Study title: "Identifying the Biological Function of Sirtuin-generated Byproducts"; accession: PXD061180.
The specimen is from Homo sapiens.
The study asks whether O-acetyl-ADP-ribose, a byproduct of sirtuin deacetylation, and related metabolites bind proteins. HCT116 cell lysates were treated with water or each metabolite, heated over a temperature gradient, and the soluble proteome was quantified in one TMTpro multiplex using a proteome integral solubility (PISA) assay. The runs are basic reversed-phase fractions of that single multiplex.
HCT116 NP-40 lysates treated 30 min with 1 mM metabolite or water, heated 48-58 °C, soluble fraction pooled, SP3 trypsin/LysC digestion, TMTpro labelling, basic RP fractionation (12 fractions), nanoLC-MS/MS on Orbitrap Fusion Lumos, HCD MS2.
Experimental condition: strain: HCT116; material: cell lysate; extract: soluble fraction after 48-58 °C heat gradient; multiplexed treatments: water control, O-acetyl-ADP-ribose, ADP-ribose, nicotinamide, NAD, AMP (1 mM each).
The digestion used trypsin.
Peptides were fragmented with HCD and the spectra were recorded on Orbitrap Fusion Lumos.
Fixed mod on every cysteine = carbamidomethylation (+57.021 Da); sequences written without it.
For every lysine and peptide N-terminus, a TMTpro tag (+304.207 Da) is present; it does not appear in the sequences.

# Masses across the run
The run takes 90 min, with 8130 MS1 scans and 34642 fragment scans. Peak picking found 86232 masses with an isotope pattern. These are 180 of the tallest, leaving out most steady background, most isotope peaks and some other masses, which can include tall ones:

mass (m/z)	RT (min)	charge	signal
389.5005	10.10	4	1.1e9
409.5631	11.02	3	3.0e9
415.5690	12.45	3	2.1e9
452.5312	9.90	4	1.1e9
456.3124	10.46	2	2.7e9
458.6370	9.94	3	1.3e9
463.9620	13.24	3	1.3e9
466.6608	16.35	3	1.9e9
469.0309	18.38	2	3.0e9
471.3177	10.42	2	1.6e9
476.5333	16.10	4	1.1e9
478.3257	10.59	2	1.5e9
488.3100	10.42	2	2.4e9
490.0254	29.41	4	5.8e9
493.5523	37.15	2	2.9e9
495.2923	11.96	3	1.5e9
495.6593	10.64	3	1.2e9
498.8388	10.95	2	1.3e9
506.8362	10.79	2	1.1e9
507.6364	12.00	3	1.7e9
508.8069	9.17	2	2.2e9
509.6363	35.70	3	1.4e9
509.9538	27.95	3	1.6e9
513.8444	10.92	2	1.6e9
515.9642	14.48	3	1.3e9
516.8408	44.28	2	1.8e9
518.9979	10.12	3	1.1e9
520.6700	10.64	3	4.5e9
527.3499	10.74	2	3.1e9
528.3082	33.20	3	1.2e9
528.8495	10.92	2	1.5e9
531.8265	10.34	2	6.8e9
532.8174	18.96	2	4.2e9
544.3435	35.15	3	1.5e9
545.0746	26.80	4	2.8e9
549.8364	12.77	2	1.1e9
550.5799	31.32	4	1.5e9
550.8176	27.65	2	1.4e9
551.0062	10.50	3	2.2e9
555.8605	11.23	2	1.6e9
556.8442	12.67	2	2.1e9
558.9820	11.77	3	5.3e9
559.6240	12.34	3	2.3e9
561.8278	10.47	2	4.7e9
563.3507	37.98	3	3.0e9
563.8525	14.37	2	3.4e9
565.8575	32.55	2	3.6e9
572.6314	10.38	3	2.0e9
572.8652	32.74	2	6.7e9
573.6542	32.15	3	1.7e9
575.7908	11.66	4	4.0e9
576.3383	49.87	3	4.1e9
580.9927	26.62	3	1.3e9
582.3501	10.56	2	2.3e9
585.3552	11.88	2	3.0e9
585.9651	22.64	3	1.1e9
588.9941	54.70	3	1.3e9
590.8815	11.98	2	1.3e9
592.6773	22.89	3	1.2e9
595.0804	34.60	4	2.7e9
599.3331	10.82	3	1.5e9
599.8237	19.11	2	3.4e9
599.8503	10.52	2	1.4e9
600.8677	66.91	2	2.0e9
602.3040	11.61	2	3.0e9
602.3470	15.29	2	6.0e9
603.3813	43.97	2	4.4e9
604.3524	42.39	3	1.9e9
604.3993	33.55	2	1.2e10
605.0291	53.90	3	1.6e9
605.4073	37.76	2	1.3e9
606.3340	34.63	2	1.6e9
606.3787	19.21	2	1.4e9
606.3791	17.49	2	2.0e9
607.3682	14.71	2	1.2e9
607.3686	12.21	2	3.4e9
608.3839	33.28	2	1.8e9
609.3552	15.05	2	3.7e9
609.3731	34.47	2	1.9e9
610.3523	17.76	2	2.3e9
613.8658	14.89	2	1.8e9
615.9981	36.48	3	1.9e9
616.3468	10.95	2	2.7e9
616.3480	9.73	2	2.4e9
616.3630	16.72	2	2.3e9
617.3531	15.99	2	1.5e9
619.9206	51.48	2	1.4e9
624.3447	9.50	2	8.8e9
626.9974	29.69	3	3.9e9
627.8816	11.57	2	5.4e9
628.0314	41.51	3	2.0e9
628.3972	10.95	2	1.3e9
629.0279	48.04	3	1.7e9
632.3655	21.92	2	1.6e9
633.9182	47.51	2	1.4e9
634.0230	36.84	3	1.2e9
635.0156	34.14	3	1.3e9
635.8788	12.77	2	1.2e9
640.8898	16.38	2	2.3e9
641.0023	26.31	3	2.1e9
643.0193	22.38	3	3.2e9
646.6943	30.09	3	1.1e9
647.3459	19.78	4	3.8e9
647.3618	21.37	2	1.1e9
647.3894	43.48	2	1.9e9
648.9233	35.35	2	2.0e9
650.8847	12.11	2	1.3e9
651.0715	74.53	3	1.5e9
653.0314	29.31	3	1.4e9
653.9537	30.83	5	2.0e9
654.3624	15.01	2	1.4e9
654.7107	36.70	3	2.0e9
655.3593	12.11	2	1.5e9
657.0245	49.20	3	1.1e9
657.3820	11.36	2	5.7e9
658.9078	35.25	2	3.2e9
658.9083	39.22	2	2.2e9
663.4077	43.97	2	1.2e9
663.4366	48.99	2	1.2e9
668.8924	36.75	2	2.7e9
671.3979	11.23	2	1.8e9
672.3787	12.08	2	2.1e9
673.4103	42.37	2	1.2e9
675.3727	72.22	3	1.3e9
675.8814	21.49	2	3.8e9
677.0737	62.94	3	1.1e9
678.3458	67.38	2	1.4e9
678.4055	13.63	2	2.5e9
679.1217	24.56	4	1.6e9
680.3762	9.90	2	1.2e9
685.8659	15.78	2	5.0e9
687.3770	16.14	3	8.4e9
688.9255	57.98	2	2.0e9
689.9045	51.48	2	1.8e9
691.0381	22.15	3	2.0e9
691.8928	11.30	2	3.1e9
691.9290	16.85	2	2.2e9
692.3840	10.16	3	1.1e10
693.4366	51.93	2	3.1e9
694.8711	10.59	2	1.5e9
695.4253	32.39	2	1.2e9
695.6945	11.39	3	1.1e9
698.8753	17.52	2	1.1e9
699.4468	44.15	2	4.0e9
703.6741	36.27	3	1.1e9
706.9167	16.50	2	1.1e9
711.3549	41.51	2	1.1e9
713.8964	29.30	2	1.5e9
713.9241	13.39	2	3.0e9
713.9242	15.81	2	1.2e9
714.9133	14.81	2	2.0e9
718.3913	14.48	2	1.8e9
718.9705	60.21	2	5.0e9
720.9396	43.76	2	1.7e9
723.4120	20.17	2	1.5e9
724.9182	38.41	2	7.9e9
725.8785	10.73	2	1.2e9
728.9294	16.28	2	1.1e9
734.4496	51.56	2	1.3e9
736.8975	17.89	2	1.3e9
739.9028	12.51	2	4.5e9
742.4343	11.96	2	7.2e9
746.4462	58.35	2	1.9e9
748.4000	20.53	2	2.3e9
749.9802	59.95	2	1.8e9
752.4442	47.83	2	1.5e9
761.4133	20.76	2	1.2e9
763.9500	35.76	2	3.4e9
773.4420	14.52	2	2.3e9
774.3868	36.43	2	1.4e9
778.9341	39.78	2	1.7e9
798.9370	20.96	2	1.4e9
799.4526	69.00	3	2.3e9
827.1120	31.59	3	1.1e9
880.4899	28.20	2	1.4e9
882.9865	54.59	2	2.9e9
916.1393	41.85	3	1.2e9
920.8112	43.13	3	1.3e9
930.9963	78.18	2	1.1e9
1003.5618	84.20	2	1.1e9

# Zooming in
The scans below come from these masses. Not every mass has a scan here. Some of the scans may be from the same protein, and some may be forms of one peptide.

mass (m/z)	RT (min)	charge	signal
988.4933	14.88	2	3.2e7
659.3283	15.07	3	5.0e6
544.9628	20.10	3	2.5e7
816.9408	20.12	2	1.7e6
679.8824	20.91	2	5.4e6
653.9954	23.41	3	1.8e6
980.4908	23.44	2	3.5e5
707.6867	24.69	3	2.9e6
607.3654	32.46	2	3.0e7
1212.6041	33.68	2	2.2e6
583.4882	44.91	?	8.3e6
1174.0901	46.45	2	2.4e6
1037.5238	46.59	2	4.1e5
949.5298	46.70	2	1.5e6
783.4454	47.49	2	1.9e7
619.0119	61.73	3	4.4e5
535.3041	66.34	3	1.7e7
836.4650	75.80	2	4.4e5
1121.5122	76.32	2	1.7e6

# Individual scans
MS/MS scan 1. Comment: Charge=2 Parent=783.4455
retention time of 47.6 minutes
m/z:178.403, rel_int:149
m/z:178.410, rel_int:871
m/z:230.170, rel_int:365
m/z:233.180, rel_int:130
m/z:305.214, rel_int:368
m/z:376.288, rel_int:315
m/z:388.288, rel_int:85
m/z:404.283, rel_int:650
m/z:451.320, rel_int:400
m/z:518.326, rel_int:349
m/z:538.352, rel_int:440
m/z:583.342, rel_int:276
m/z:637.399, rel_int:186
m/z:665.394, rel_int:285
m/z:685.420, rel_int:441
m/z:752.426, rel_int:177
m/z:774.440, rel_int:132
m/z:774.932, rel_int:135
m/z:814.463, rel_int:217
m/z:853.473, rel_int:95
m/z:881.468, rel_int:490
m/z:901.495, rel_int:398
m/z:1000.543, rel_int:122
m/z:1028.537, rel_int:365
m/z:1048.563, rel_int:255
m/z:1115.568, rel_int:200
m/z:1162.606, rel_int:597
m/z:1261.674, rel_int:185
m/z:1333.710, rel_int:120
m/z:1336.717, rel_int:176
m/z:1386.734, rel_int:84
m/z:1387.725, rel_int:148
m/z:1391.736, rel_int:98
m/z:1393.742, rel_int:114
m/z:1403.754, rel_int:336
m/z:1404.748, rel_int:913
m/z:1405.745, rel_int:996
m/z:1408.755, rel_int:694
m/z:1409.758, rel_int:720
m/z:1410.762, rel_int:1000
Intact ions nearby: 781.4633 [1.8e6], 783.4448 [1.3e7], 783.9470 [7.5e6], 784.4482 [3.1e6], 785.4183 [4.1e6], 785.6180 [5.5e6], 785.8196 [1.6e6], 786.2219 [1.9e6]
Annotated peaks:
- y1 +K, 451.320
- y2 +S, 538.352
- y3 +F, 685.420
- y4 +E, 814.463
- y5 +S, 901.495
- y6 +F, 1048.563
- y7 +N, 1162.606
- b1 +V, 404.283
- b2 +N, 518.326
- b3 +F, 665.394
- b4 +S, 752.426
- b5 +E, 881.468
- b6 +F, 1028.537
- b7 +S, 1115.568
- a1, 376.288
- a3, 637.399
- a5, 853.473
- a6, 1000.543
- precursor-H2O²⁺, 774.440
- precursor-NH3²⁺, 774.932
- cleaved tag, 305.214
Peptide matches:
  VNFSEFSK, 0.99

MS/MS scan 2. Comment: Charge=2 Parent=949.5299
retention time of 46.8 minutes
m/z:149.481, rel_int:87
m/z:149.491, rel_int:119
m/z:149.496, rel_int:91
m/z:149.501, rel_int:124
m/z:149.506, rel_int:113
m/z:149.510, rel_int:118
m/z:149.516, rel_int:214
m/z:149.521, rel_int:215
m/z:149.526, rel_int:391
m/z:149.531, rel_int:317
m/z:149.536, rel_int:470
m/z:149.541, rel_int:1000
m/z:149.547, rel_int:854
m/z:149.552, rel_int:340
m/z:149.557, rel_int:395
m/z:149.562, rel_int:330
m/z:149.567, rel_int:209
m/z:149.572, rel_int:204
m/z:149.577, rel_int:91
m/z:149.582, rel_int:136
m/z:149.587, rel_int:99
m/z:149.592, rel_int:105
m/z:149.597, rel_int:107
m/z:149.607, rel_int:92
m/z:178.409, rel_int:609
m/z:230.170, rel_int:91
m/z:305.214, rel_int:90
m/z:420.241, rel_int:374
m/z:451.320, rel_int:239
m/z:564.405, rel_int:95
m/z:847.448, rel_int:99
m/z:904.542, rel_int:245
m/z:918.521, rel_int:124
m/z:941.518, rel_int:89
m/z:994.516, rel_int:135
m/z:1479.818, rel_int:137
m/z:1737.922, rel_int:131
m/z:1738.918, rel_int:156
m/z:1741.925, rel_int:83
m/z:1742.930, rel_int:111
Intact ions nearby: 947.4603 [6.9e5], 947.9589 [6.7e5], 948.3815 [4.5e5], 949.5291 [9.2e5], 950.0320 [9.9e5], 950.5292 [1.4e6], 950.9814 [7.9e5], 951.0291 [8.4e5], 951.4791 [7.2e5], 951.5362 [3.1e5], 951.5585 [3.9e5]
Annotated peaks:
- y1 +K, 451.320
- y2 +I, 564.405
- y5 +PEN, 904.542
- b1 +N(deam), 420.241
- b5, 847.448
- b6 +F, 994.516
- cleaved tag, 305.214
Peptide matches:
  N(deam)GIQEFPENIK, 0.80

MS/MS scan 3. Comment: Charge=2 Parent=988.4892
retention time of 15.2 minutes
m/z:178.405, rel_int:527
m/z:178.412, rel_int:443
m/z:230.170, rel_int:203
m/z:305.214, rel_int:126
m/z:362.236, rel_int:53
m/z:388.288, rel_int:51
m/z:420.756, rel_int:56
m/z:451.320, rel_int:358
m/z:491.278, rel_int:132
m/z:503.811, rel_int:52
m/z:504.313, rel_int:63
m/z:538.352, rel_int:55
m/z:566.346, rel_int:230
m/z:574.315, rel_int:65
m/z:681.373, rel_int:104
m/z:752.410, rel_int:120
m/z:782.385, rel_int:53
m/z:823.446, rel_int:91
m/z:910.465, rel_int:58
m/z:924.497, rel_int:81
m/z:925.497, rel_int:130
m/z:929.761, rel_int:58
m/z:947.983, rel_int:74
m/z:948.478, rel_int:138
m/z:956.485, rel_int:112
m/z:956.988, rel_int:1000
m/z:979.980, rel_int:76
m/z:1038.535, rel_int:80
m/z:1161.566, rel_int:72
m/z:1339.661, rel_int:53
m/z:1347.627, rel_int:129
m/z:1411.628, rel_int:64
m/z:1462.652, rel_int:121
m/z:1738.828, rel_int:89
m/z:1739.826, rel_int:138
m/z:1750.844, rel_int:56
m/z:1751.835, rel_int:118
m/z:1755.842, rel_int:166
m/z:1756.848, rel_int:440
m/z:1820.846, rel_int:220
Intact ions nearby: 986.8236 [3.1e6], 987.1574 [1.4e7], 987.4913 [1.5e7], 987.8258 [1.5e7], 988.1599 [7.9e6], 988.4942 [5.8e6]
Annotated peaks:
- y1 +K, 451.320
- y2 +D, 566.346
- y3 +D, 681.373
- y4 +A, 752.410
- y5 +A, 823.446
- y6 +T, 924.497
- y7 +N, 1038.535
- b1 +G, 362.236
- b2 +E, 491.278
- b3-CH4SO, 574.315
- precursor-CH4SO²⁺, 956.485
- precursor-NH3²⁺, 979.980
- cleaved tag, 305.214
Peptide matches:
  GEM(ox)WNNTAADDK, 0.95

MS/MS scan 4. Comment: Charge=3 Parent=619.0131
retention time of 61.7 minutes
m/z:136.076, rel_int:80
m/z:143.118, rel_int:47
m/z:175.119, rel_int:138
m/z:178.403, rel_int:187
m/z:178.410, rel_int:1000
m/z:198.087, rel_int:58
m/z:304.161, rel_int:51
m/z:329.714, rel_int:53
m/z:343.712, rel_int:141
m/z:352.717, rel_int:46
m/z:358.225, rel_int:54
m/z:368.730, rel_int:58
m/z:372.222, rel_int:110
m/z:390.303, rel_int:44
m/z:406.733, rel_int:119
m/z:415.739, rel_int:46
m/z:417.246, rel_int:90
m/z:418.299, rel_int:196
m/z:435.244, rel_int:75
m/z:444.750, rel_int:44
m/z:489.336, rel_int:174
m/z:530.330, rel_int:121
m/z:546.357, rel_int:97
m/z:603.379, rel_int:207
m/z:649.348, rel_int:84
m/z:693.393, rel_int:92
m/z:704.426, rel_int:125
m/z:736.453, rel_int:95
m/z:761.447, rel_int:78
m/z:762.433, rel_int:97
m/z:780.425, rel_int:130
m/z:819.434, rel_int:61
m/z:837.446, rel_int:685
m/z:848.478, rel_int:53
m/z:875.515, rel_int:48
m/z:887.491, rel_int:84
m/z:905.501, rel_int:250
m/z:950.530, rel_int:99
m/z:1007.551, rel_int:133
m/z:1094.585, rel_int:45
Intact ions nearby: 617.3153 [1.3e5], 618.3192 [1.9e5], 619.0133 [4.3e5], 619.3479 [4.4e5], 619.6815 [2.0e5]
Annotated peaks:
- y1 +R, 175.119
- y2 +E, 304.161
- y3 +L, 417.246
- y4 +L, 530.330
- y5 +Y, 693.393
- y6 +S, 780.425
- y7 +G, 837.446
- y8 +L, 950.530
- y9 +G, 1007.551
- y10 +S, 1094.585
- b1 +I, 418.299
- b2 +A, 489.336
- b3 +G, 546.357
- b4 +G, 603.379
- b5 +T, 704.426
- b6 +G, 761.447
- b7 +S, 848.478
- b8 +G, 905.501
- y7-H2O, 819.434
- b8-H2O, 887.491
- a1, 390.303
- imm(Y), 136.076
Peptide matches:
  IAGGTGSGLGSYLLER, 0.99

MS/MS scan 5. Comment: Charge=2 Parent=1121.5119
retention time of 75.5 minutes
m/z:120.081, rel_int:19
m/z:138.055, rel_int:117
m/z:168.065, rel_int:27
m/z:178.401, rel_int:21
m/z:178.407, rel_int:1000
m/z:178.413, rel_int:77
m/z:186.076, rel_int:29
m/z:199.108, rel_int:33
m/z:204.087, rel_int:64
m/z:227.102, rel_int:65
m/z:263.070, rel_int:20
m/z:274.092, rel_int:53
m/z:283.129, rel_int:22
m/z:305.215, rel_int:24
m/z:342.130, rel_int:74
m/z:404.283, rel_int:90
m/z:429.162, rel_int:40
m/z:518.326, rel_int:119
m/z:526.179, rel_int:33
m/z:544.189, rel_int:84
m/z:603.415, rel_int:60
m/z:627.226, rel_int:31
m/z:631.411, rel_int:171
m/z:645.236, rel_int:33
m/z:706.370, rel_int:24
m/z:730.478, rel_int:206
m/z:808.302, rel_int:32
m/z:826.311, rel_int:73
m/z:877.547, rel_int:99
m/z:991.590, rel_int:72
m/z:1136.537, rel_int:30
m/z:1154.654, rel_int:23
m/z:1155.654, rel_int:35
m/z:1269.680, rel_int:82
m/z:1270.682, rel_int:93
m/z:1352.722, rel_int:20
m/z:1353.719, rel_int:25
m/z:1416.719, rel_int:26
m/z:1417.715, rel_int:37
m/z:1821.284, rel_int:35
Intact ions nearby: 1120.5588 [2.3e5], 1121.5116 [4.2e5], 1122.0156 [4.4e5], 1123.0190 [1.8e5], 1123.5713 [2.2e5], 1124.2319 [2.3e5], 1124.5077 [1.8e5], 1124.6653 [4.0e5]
Annotated peaks:
- y2 +TY, 283.129
- y7, 826.311
- b1 +V, 404.283
- b2 +N, 518.326
- b3 +I, 631.411
- b4 +V, 730.478
- b5 +F, 877.547
- b6 +N, 991.590
- b7 +Y, 1154.654
- b8 +D, 1269.680
- b9 +M(ox), 1416.719
- y7-H2O, 808.302
- b9-CH4SO, 1352.722
- a3, 603.415
- internal PED, 342.130
- internal PEDS, 429.162
- internal PEDSD, 544.189
- internal PEDSDT, 645.236
- imm(F), 120.081
- cleaved tag, 305.215
- b8 iso1, 1270.682
- b9-CH4SO iso1, 1353.719
- b9 iso1, 1417.715
Peptide matches:
  VNIVFNYDM(ox)PEDSDTY, 0.99

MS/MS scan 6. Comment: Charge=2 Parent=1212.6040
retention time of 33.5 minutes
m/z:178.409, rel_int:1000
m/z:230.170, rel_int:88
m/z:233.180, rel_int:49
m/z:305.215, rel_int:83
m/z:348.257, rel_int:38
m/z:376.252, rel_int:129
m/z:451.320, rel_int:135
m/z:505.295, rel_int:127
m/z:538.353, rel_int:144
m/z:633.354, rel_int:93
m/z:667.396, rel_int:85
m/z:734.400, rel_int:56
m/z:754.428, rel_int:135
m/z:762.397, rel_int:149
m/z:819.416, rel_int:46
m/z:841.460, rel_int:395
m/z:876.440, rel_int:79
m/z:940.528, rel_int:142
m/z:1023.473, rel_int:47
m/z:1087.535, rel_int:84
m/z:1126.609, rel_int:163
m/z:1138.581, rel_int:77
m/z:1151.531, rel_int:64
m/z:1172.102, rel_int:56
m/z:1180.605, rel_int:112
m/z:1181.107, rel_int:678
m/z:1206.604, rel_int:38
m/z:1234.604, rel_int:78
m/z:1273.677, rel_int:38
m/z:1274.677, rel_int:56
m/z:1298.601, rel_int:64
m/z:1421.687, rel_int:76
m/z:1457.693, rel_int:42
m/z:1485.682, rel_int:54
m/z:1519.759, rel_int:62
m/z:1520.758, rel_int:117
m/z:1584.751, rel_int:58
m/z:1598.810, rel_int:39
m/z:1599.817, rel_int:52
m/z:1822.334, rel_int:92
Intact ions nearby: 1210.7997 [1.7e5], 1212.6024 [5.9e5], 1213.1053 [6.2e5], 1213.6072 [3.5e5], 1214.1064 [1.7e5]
Annotated peaks:
- y1 +K, 451.320
- y2 +S, 538.353
- y3 +E, 667.396
- y4 +S, 754.428
- y5 +S, 841.460
- y6 +V, 940.528
- y7 +W, 1126.609
- y8 +F, 1273.677
- b1 +A, 376.252
- b2 +E, 505.295
- b3 +Q, 633.354
- b4 +E, 762.397
- b5 +G, 819.416
- b6 +G, 876.440
- b7 +M(ox), 1023.473
- b8 +Q, 1151.531
- b9 +F, 1298.601
- y12-CH4SO, 1598.810
- b8-CH4SO, 1087.535
- b9-CH4SO, 1234.604
- b11-CH4SO, 1519.759
- a1, 348.257
- a4, 734.400
- precursor-CH4SO²⁺, 1180.605
- cleaved tag, 305.215
- y8 iso1, 1274.677
- y12-CH4SO iso1, 1599.817
Peptide matches:
  AEQEGGM(ox)QFWVSSESK, 0.99

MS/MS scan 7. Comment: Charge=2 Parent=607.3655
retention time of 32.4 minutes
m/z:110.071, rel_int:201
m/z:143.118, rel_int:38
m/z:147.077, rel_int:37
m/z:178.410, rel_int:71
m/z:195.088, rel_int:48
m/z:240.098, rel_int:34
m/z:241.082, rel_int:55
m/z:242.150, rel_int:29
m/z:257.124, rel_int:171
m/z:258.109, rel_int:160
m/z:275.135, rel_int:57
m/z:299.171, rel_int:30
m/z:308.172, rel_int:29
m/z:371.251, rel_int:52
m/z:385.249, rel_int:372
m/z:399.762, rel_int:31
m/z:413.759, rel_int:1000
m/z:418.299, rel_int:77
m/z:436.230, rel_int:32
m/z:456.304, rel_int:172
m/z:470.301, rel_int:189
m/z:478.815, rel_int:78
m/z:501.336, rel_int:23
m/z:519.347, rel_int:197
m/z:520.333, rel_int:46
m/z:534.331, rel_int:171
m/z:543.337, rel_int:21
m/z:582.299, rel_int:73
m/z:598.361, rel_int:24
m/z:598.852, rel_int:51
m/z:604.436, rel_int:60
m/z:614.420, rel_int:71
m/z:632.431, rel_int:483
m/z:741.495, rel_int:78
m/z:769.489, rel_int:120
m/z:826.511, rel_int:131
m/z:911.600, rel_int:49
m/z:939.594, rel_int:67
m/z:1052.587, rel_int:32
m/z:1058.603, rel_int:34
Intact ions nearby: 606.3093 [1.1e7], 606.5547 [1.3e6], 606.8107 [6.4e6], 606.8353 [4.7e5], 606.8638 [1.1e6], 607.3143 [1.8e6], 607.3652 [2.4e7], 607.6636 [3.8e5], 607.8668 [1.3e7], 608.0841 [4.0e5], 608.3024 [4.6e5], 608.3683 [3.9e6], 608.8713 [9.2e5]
Annotated peaks:
- y1 +Q, 147.077
- y2 +Q, 275.135
- y5 +HGL, 582.299
- b1 +L, 418.299
- b2 +T, 519.347
- b3 +L, 632.431
- b4 +H, 769.489
- b4²⁺, 385.249
- b5 +G, 826.511
- b5²⁺, 413.759
- b6 +L, 939.594
- b6²⁺, 470.301
- b7²⁺ +Q, 534.331
- y2-H2O, 257.124
- y2-NH3, 258.109
- b2-H2O, 501.336
- b3-H2O, 614.420
- a3, 604.436
- a4, 741.495
- a6, 911.600
- precursor-H2O²⁺, 598.361
- precursor-NH3²⁺, 598.852
- internal HG, 195.088
- internal LQ, 242.150
- internal GLQ, 299.171
- internal LHG, 308.172
- internal HGLQ, 436.230
- imm(H), 110.071
Peptide matches:
  LTLHGLQQ, 0.99

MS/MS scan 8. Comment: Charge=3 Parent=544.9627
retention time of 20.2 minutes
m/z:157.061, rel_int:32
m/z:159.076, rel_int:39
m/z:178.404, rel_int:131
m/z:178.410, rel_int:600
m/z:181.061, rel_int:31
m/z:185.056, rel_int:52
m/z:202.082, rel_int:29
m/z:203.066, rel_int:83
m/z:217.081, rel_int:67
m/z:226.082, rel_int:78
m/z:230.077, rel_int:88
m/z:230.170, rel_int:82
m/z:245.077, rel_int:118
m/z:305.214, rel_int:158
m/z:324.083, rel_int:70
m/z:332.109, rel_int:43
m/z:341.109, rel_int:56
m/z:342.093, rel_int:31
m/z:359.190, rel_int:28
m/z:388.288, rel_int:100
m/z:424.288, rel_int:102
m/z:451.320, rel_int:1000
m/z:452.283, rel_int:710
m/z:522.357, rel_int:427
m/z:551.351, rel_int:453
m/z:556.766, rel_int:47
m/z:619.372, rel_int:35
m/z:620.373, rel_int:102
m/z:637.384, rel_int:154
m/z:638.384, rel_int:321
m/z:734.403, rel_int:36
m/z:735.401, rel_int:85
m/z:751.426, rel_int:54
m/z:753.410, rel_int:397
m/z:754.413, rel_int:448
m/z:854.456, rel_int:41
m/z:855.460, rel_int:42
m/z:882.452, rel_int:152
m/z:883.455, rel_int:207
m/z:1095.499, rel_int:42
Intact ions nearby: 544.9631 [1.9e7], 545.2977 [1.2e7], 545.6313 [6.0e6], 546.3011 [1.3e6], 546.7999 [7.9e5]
Annotated peaks:
- y1 +K, 451.320
- y2 +A, 522.357
- y3 +D, 637.384
- y4 +N, 751.426
- b1 +F, 452.283
- b2 +V, 551.351
- b3 +S, 638.384
- b4 +D, 753.410
- b5 +E, 882.452
- y3-H2O, 619.372
- y4-NH3, 734.403
- b3-H2O, 620.373
- b4-H2O, 735.401
- a1, 424.288
- a5, 854.456
- internal SD-H2O, 185.056
- internal ND-CO, 202.082
- internal SD, 203.066
- internal DE-CO, 217.081
- internal ND, 230.077
- internal DE, 245.077
- internal SDE, 332.109
- cleaved tag, 305.214
- a5 iso1, 855.460
Peptide matches:
  FVSDENDAK, 0.99

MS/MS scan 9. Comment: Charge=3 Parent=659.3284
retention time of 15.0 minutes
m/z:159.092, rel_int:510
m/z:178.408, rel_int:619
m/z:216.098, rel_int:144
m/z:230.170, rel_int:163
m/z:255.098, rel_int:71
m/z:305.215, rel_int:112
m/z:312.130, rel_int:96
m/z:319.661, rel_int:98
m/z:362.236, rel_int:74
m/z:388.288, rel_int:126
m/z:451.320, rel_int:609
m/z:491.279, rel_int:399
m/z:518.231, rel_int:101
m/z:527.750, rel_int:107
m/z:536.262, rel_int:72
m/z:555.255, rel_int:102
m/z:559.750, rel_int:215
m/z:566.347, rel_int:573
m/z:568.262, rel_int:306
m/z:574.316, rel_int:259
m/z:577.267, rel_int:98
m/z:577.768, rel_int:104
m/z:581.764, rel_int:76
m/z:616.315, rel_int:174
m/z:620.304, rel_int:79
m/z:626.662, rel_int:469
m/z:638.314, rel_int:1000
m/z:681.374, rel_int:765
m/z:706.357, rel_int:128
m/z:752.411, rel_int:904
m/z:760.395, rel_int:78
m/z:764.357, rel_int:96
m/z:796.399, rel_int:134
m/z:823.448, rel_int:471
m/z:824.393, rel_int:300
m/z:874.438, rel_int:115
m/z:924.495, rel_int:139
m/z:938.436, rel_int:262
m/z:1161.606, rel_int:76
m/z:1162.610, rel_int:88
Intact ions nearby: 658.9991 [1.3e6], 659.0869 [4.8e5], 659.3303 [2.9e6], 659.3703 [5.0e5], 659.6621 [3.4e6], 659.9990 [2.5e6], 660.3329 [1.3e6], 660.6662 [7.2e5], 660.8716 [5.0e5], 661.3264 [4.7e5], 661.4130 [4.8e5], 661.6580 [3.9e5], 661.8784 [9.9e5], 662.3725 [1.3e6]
The same neutral mass as scan 3, in a different charge state and at about the same time. Shared peaks include that scan's b1, b2, y1, y2, y3, y4, y5 and y6.
Annotated peaks:
- y1 +K, 451.320
- y2 +D, 566.347
- y3 +D, 681.374
- y4 +A, 752.411
- y5 +A, 823.448
- y6 +T, 924.495
- b1 +G, 362.236
- b2 +E, 491.279
- b3 +M(ox), 638.314
- b4 +W, 824.393
- b5 +N, 938.436
- b3-CH4SO, 574.316
- b3-H2O, 620.304
- b4-CH4SO, 760.395
- b5-CH4SO, 874.438
- a4, 796.399
- internal NT, 216.098
- imm(W), 159.092
- cleaved tag, 305.215
Peptide matches:
  GEM(ox)WNNTAADDK, 0.99

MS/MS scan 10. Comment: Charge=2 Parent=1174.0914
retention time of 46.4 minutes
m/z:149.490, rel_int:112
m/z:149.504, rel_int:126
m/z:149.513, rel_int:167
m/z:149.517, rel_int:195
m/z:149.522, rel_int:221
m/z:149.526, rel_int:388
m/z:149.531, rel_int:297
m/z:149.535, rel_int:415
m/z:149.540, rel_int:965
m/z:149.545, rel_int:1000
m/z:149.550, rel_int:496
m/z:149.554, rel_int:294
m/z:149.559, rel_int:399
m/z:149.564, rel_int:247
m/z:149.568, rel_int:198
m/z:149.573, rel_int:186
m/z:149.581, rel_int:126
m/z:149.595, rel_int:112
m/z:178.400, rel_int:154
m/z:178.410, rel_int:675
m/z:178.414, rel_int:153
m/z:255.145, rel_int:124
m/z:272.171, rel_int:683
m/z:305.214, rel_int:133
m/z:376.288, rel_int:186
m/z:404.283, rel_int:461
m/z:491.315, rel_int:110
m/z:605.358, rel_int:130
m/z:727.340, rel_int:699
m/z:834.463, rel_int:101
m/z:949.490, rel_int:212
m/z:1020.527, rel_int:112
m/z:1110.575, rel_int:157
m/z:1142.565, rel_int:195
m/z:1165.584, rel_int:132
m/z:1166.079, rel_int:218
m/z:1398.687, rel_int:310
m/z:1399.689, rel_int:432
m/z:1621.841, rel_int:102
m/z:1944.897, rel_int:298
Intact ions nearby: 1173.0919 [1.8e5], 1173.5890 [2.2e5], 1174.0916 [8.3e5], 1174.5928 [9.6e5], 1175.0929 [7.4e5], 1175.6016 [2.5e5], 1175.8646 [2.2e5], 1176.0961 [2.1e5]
Annotated peaks:
- y2 +PR, 272.171
- y5 +YYE, 727.340
- y12, 1398.687
- b1 +V, 404.283
- b2 +S, 491.315
- b3 +N, 605.358
- b5 +TQ, 834.463
- b6 +D, 949.490
- b7 +A, 1020.527
- y2-NH3, 255.145
- a1, 376.288
- precursor-NH3²⁺, 1165.584
- cleaved tag, 305.214
- precursor-NH3²⁺ iso1, 1166.079
- y12 iso1, 1399.689
Peptide matches:
  VSNTQDASVSIVDYYEPR, 0.90

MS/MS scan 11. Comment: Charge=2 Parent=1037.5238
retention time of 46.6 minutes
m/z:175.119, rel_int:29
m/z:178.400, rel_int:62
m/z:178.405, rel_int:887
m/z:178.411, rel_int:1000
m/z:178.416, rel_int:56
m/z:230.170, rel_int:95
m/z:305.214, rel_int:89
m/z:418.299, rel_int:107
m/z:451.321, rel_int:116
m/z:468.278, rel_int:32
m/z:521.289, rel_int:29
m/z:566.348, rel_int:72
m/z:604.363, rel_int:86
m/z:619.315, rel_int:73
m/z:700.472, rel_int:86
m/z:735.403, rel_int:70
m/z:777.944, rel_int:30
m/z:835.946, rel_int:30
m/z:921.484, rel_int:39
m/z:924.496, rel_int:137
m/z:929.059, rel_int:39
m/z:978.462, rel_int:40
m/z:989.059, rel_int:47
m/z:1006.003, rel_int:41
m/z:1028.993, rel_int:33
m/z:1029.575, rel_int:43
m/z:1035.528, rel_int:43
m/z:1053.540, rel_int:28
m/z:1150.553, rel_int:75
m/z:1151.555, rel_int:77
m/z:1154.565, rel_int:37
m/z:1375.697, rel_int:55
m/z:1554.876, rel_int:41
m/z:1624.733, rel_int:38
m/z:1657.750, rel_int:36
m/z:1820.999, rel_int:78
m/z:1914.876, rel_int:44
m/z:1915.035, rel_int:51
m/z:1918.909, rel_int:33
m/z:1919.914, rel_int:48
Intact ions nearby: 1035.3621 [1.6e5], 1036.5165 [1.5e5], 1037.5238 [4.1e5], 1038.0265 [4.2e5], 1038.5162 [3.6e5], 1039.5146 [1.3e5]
Against scan 3, this peptide measures about 98.07 Da heavier. Recurring here: scan 3's y1, y2 and y6.
Annotated peaks:
- y1 +K, 451.321
- y2 +D, 566.348
- y6, 924.496
- b1 +L, 418.299
- b3 +GE, 604.363
- b4 +M, 735.403
- b5 +W, 921.484
- b6 +N, 1035.528
- b7 +N(deam), 1150.553
- cleaved tag, 305.214
- b7 iso1, 1151.555
Peptide matches:
  LGEMWNN(deam)TAADDK, 0.99

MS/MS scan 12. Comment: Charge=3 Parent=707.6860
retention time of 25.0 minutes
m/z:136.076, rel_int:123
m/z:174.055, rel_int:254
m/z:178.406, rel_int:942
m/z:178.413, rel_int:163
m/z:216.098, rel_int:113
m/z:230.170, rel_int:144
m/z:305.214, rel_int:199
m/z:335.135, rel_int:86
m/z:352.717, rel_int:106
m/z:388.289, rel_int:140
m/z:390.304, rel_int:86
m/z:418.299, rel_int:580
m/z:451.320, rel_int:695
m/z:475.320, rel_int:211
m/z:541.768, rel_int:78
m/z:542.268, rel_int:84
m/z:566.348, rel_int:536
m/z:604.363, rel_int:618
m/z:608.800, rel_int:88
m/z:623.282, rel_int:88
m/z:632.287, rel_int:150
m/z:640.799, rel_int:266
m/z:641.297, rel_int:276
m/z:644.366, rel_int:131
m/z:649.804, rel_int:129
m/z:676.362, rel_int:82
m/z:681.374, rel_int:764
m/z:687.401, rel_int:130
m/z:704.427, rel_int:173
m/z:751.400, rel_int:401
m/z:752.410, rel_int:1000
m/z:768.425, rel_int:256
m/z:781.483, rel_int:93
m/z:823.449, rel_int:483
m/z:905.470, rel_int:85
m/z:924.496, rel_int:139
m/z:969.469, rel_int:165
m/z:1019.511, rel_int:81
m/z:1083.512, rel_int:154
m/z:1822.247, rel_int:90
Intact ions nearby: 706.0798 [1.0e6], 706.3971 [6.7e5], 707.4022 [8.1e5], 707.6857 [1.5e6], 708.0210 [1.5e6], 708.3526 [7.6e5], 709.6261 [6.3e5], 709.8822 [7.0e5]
Compared with scan 3, this peptide measures about 145.07 Da heavier. Shared peaks include that scan's y1, y2, y3, y4, y5 and y6.
Annotated peaks:
- y1 +K, 451.320
- y2 +D, 566.348
- y3 +D, 681.374
- y4 +A, 752.410
- y5 +A, 823.449
- y6 +T, 924.496
- b1 +L, 418.299
- b2 +G, 475.320
- b3 +E, 604.363
- b4 +M(ox), 751.400
- b5 +W(diox), 969.469
- b6 +N, 1083.512
- b4-CH4SO, 687.401
- b5-CH4SO, 905.470
- b6-CH4SO, 1019.511
- a1, 390.304
- internal NT, 216.098
- cleaved tag, 305.214
Peptide matches:
  LGEM(ox)W(diox)NNTAADDK, 0.90

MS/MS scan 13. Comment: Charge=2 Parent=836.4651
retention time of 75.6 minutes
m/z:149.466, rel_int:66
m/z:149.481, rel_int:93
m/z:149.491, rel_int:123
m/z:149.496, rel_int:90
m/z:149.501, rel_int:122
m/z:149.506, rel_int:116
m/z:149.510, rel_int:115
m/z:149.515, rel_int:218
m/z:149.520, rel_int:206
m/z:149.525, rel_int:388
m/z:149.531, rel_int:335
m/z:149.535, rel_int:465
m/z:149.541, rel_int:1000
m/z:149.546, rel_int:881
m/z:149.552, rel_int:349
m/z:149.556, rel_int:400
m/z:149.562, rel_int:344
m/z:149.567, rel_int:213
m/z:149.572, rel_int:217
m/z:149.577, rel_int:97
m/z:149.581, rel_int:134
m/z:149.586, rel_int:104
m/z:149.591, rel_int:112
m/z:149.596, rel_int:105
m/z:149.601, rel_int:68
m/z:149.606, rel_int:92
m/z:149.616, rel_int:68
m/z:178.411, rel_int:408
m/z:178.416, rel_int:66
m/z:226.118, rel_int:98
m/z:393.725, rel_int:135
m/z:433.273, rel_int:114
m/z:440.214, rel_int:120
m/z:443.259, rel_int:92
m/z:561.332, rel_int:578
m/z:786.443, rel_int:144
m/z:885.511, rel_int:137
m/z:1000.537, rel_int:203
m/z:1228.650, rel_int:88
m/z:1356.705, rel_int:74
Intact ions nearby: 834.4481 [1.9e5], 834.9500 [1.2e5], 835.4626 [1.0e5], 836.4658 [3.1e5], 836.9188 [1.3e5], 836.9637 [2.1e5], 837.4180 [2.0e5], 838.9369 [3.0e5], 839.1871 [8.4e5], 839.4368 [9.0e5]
Annotated peaks:
- b1 +Q, 433.273
- b2 +Q, 561.332
- b4 +PQ, 786.443
- b5 +V, 885.511
- b6 +D, 1000.537
- b8 +LD, 1228.650
- b9 +Q, 1356.705
Peptide matches:
  QQPQVDLDQLIA, 0.99

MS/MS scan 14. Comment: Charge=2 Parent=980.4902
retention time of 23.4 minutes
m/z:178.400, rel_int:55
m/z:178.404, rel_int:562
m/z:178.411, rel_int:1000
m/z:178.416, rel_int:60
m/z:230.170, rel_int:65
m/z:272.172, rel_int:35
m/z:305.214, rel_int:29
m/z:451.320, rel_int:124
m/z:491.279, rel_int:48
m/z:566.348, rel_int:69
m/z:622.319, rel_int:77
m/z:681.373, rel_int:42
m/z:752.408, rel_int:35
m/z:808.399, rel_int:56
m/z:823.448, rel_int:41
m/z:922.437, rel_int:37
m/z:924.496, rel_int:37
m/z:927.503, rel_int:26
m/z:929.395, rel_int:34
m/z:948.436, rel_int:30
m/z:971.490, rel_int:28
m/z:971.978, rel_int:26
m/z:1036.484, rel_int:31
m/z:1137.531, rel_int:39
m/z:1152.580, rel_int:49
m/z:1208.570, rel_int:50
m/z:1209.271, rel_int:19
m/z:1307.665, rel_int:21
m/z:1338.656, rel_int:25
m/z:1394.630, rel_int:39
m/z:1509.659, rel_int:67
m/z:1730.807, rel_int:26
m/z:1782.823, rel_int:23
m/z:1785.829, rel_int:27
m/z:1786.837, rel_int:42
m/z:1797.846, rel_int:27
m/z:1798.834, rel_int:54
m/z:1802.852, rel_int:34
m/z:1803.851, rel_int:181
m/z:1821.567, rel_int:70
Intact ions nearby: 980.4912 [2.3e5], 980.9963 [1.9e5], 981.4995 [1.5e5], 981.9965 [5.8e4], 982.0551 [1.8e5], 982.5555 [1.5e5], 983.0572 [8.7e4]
Compared with scan 9, this peptide measures about 16.00 Da lighter. Shared peaks include scan 9's b2, y1, y2, y3, y4, y5 and y6. Moved by the same mass: scan 9's b3 to 622.319, b4 to 808.399, b5 to 922.437.
Annotated peaks:
- y1 +K, 451.320
- y2 +D, 566.348
- y3 +D, 681.373
- y4 +A, 752.408
- y5 +A, 823.448
- y6 +T, 924.496
- y8 +NN, 1152.580
- y9 +W, 1338.656
- b2 +GE, 491.279
- b3 +M, 622.319
- b4 +W, 808.399
- b5 +N, 922.437
- b6 +N, 1036.484
- b7 +T, 1137.531
- b8 +A, 1208.570
- b10 +AD, 1394.630
- b11 +D, 1509.659
- precursor-H2O²⁺, 971.490
- precursor-NH3²⁺, 971.978
- cleaved tag, 305.214
Peptide matches:
  GEMWNNTAADDK, 0.99

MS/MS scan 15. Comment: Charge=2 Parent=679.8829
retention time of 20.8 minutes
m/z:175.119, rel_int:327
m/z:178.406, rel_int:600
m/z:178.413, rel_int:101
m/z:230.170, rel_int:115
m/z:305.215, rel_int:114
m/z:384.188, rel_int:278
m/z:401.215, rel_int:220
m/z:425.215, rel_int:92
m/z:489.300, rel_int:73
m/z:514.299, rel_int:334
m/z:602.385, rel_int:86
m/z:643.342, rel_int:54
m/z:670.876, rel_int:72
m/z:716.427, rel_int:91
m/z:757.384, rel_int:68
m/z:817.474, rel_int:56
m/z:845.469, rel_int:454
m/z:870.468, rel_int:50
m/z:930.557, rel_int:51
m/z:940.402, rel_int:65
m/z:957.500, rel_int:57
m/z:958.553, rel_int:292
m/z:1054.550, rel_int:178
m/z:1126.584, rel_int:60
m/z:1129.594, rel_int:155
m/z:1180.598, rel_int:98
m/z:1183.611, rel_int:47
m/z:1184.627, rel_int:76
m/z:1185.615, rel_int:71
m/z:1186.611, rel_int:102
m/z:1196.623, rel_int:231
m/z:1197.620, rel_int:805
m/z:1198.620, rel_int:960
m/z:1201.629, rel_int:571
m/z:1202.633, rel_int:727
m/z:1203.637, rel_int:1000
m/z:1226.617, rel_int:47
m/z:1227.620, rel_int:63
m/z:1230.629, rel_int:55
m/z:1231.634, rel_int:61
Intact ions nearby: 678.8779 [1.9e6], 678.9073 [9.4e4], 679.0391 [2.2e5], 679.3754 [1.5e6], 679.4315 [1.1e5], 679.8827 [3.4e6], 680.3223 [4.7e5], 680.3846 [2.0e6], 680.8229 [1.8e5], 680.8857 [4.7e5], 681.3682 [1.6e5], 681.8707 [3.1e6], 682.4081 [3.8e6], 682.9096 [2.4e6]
Annotated peaks:
- y1 +R, 175.119
- y3 +PE, 401.215
- y4 +I, 514.299
- y5 +E, 643.342
- y6 +N, 757.384
- y7 +I, 870.468
- y8 +S, 957.500
- b2 +PS, 489.300
- b3 +I, 602.385
- b4 +N, 716.427
- b5 +E, 845.469
- b6 +I, 958.553
- y3-NH3, 384.188
- a5, 817.474
- a6, 930.557
- precursor-H2O²⁺, 670.876
- cleaved tag, 305.215
Peptide matches:
  PSINEIPER, 0.99

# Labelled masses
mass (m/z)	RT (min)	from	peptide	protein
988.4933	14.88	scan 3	GEM(ox)WNNTAADDK	HMGB1 (or a close relative)
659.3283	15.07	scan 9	GEM(ox)WNNTAADDK	HMGB1 (or a close relative)
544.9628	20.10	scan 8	FVSDENDAK	DDX39A (or a close relative)
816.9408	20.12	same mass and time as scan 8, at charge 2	FVSDENDAK	DDX39A (or a close relative)
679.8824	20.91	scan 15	PSINEIPER	ERBIN
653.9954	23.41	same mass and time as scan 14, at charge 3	GEMWNNTAADDK	HMGB1 (or a close relative)
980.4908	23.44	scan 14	GEMWNNTAADDK	HMGB1 (or a close relative)
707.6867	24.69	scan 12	LGEM(ox)W(diox)NNTAADDK	HMGB1 (or a close relative)
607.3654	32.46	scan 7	LTLHGLQQ	DDX39A (or a close relative)
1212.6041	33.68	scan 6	AEQEGGM(ox)QFWVSSESK	CD109
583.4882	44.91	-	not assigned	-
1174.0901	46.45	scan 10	VSNTQDASVSIVDYYEPR	CD109
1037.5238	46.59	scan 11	LGEMWNN(deam)TAADDK	HMGB1 (or a close relative)
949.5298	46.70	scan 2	N(deam)GIQEFPENIK (uncertain)	ERBIN, if the peptide is right
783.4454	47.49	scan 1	VNFSEFSK	HMGB1
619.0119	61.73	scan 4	IAGGTGSGLGSYLLER	TUBG2 (or a close relative)
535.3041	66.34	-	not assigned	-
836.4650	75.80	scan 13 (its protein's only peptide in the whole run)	QQPQVDLDQLIA	MROH1 (rests on one peptide)
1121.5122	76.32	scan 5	VNIVFNYDM(ox)PEDSDTY	DDX39A

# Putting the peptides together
- Scans 1, 3, 9, 11, 12 and 14: 3 peptides of High mobility group protein B1 (HMGB1, P09429). These scans cover residues 36-43 and 129-141 of its 215 residues. 2 of the peptides could also come from a close relative.
- Scans 5, 7 and 8: 3 peptides of ATP-dependent RNA helicase DDX39A (DDX39A, O00148). These scans cover residues 256-263, 355-370 and 389-397 of its 427 residues. 2 of the peptides could also come from a close relative.
- Scans 6 and 10: 2 peptides of CD109 antigen (CD109, Q6YHK3). These scans cover residues 1115-1130 and 1371-1388 of its 1445 residues.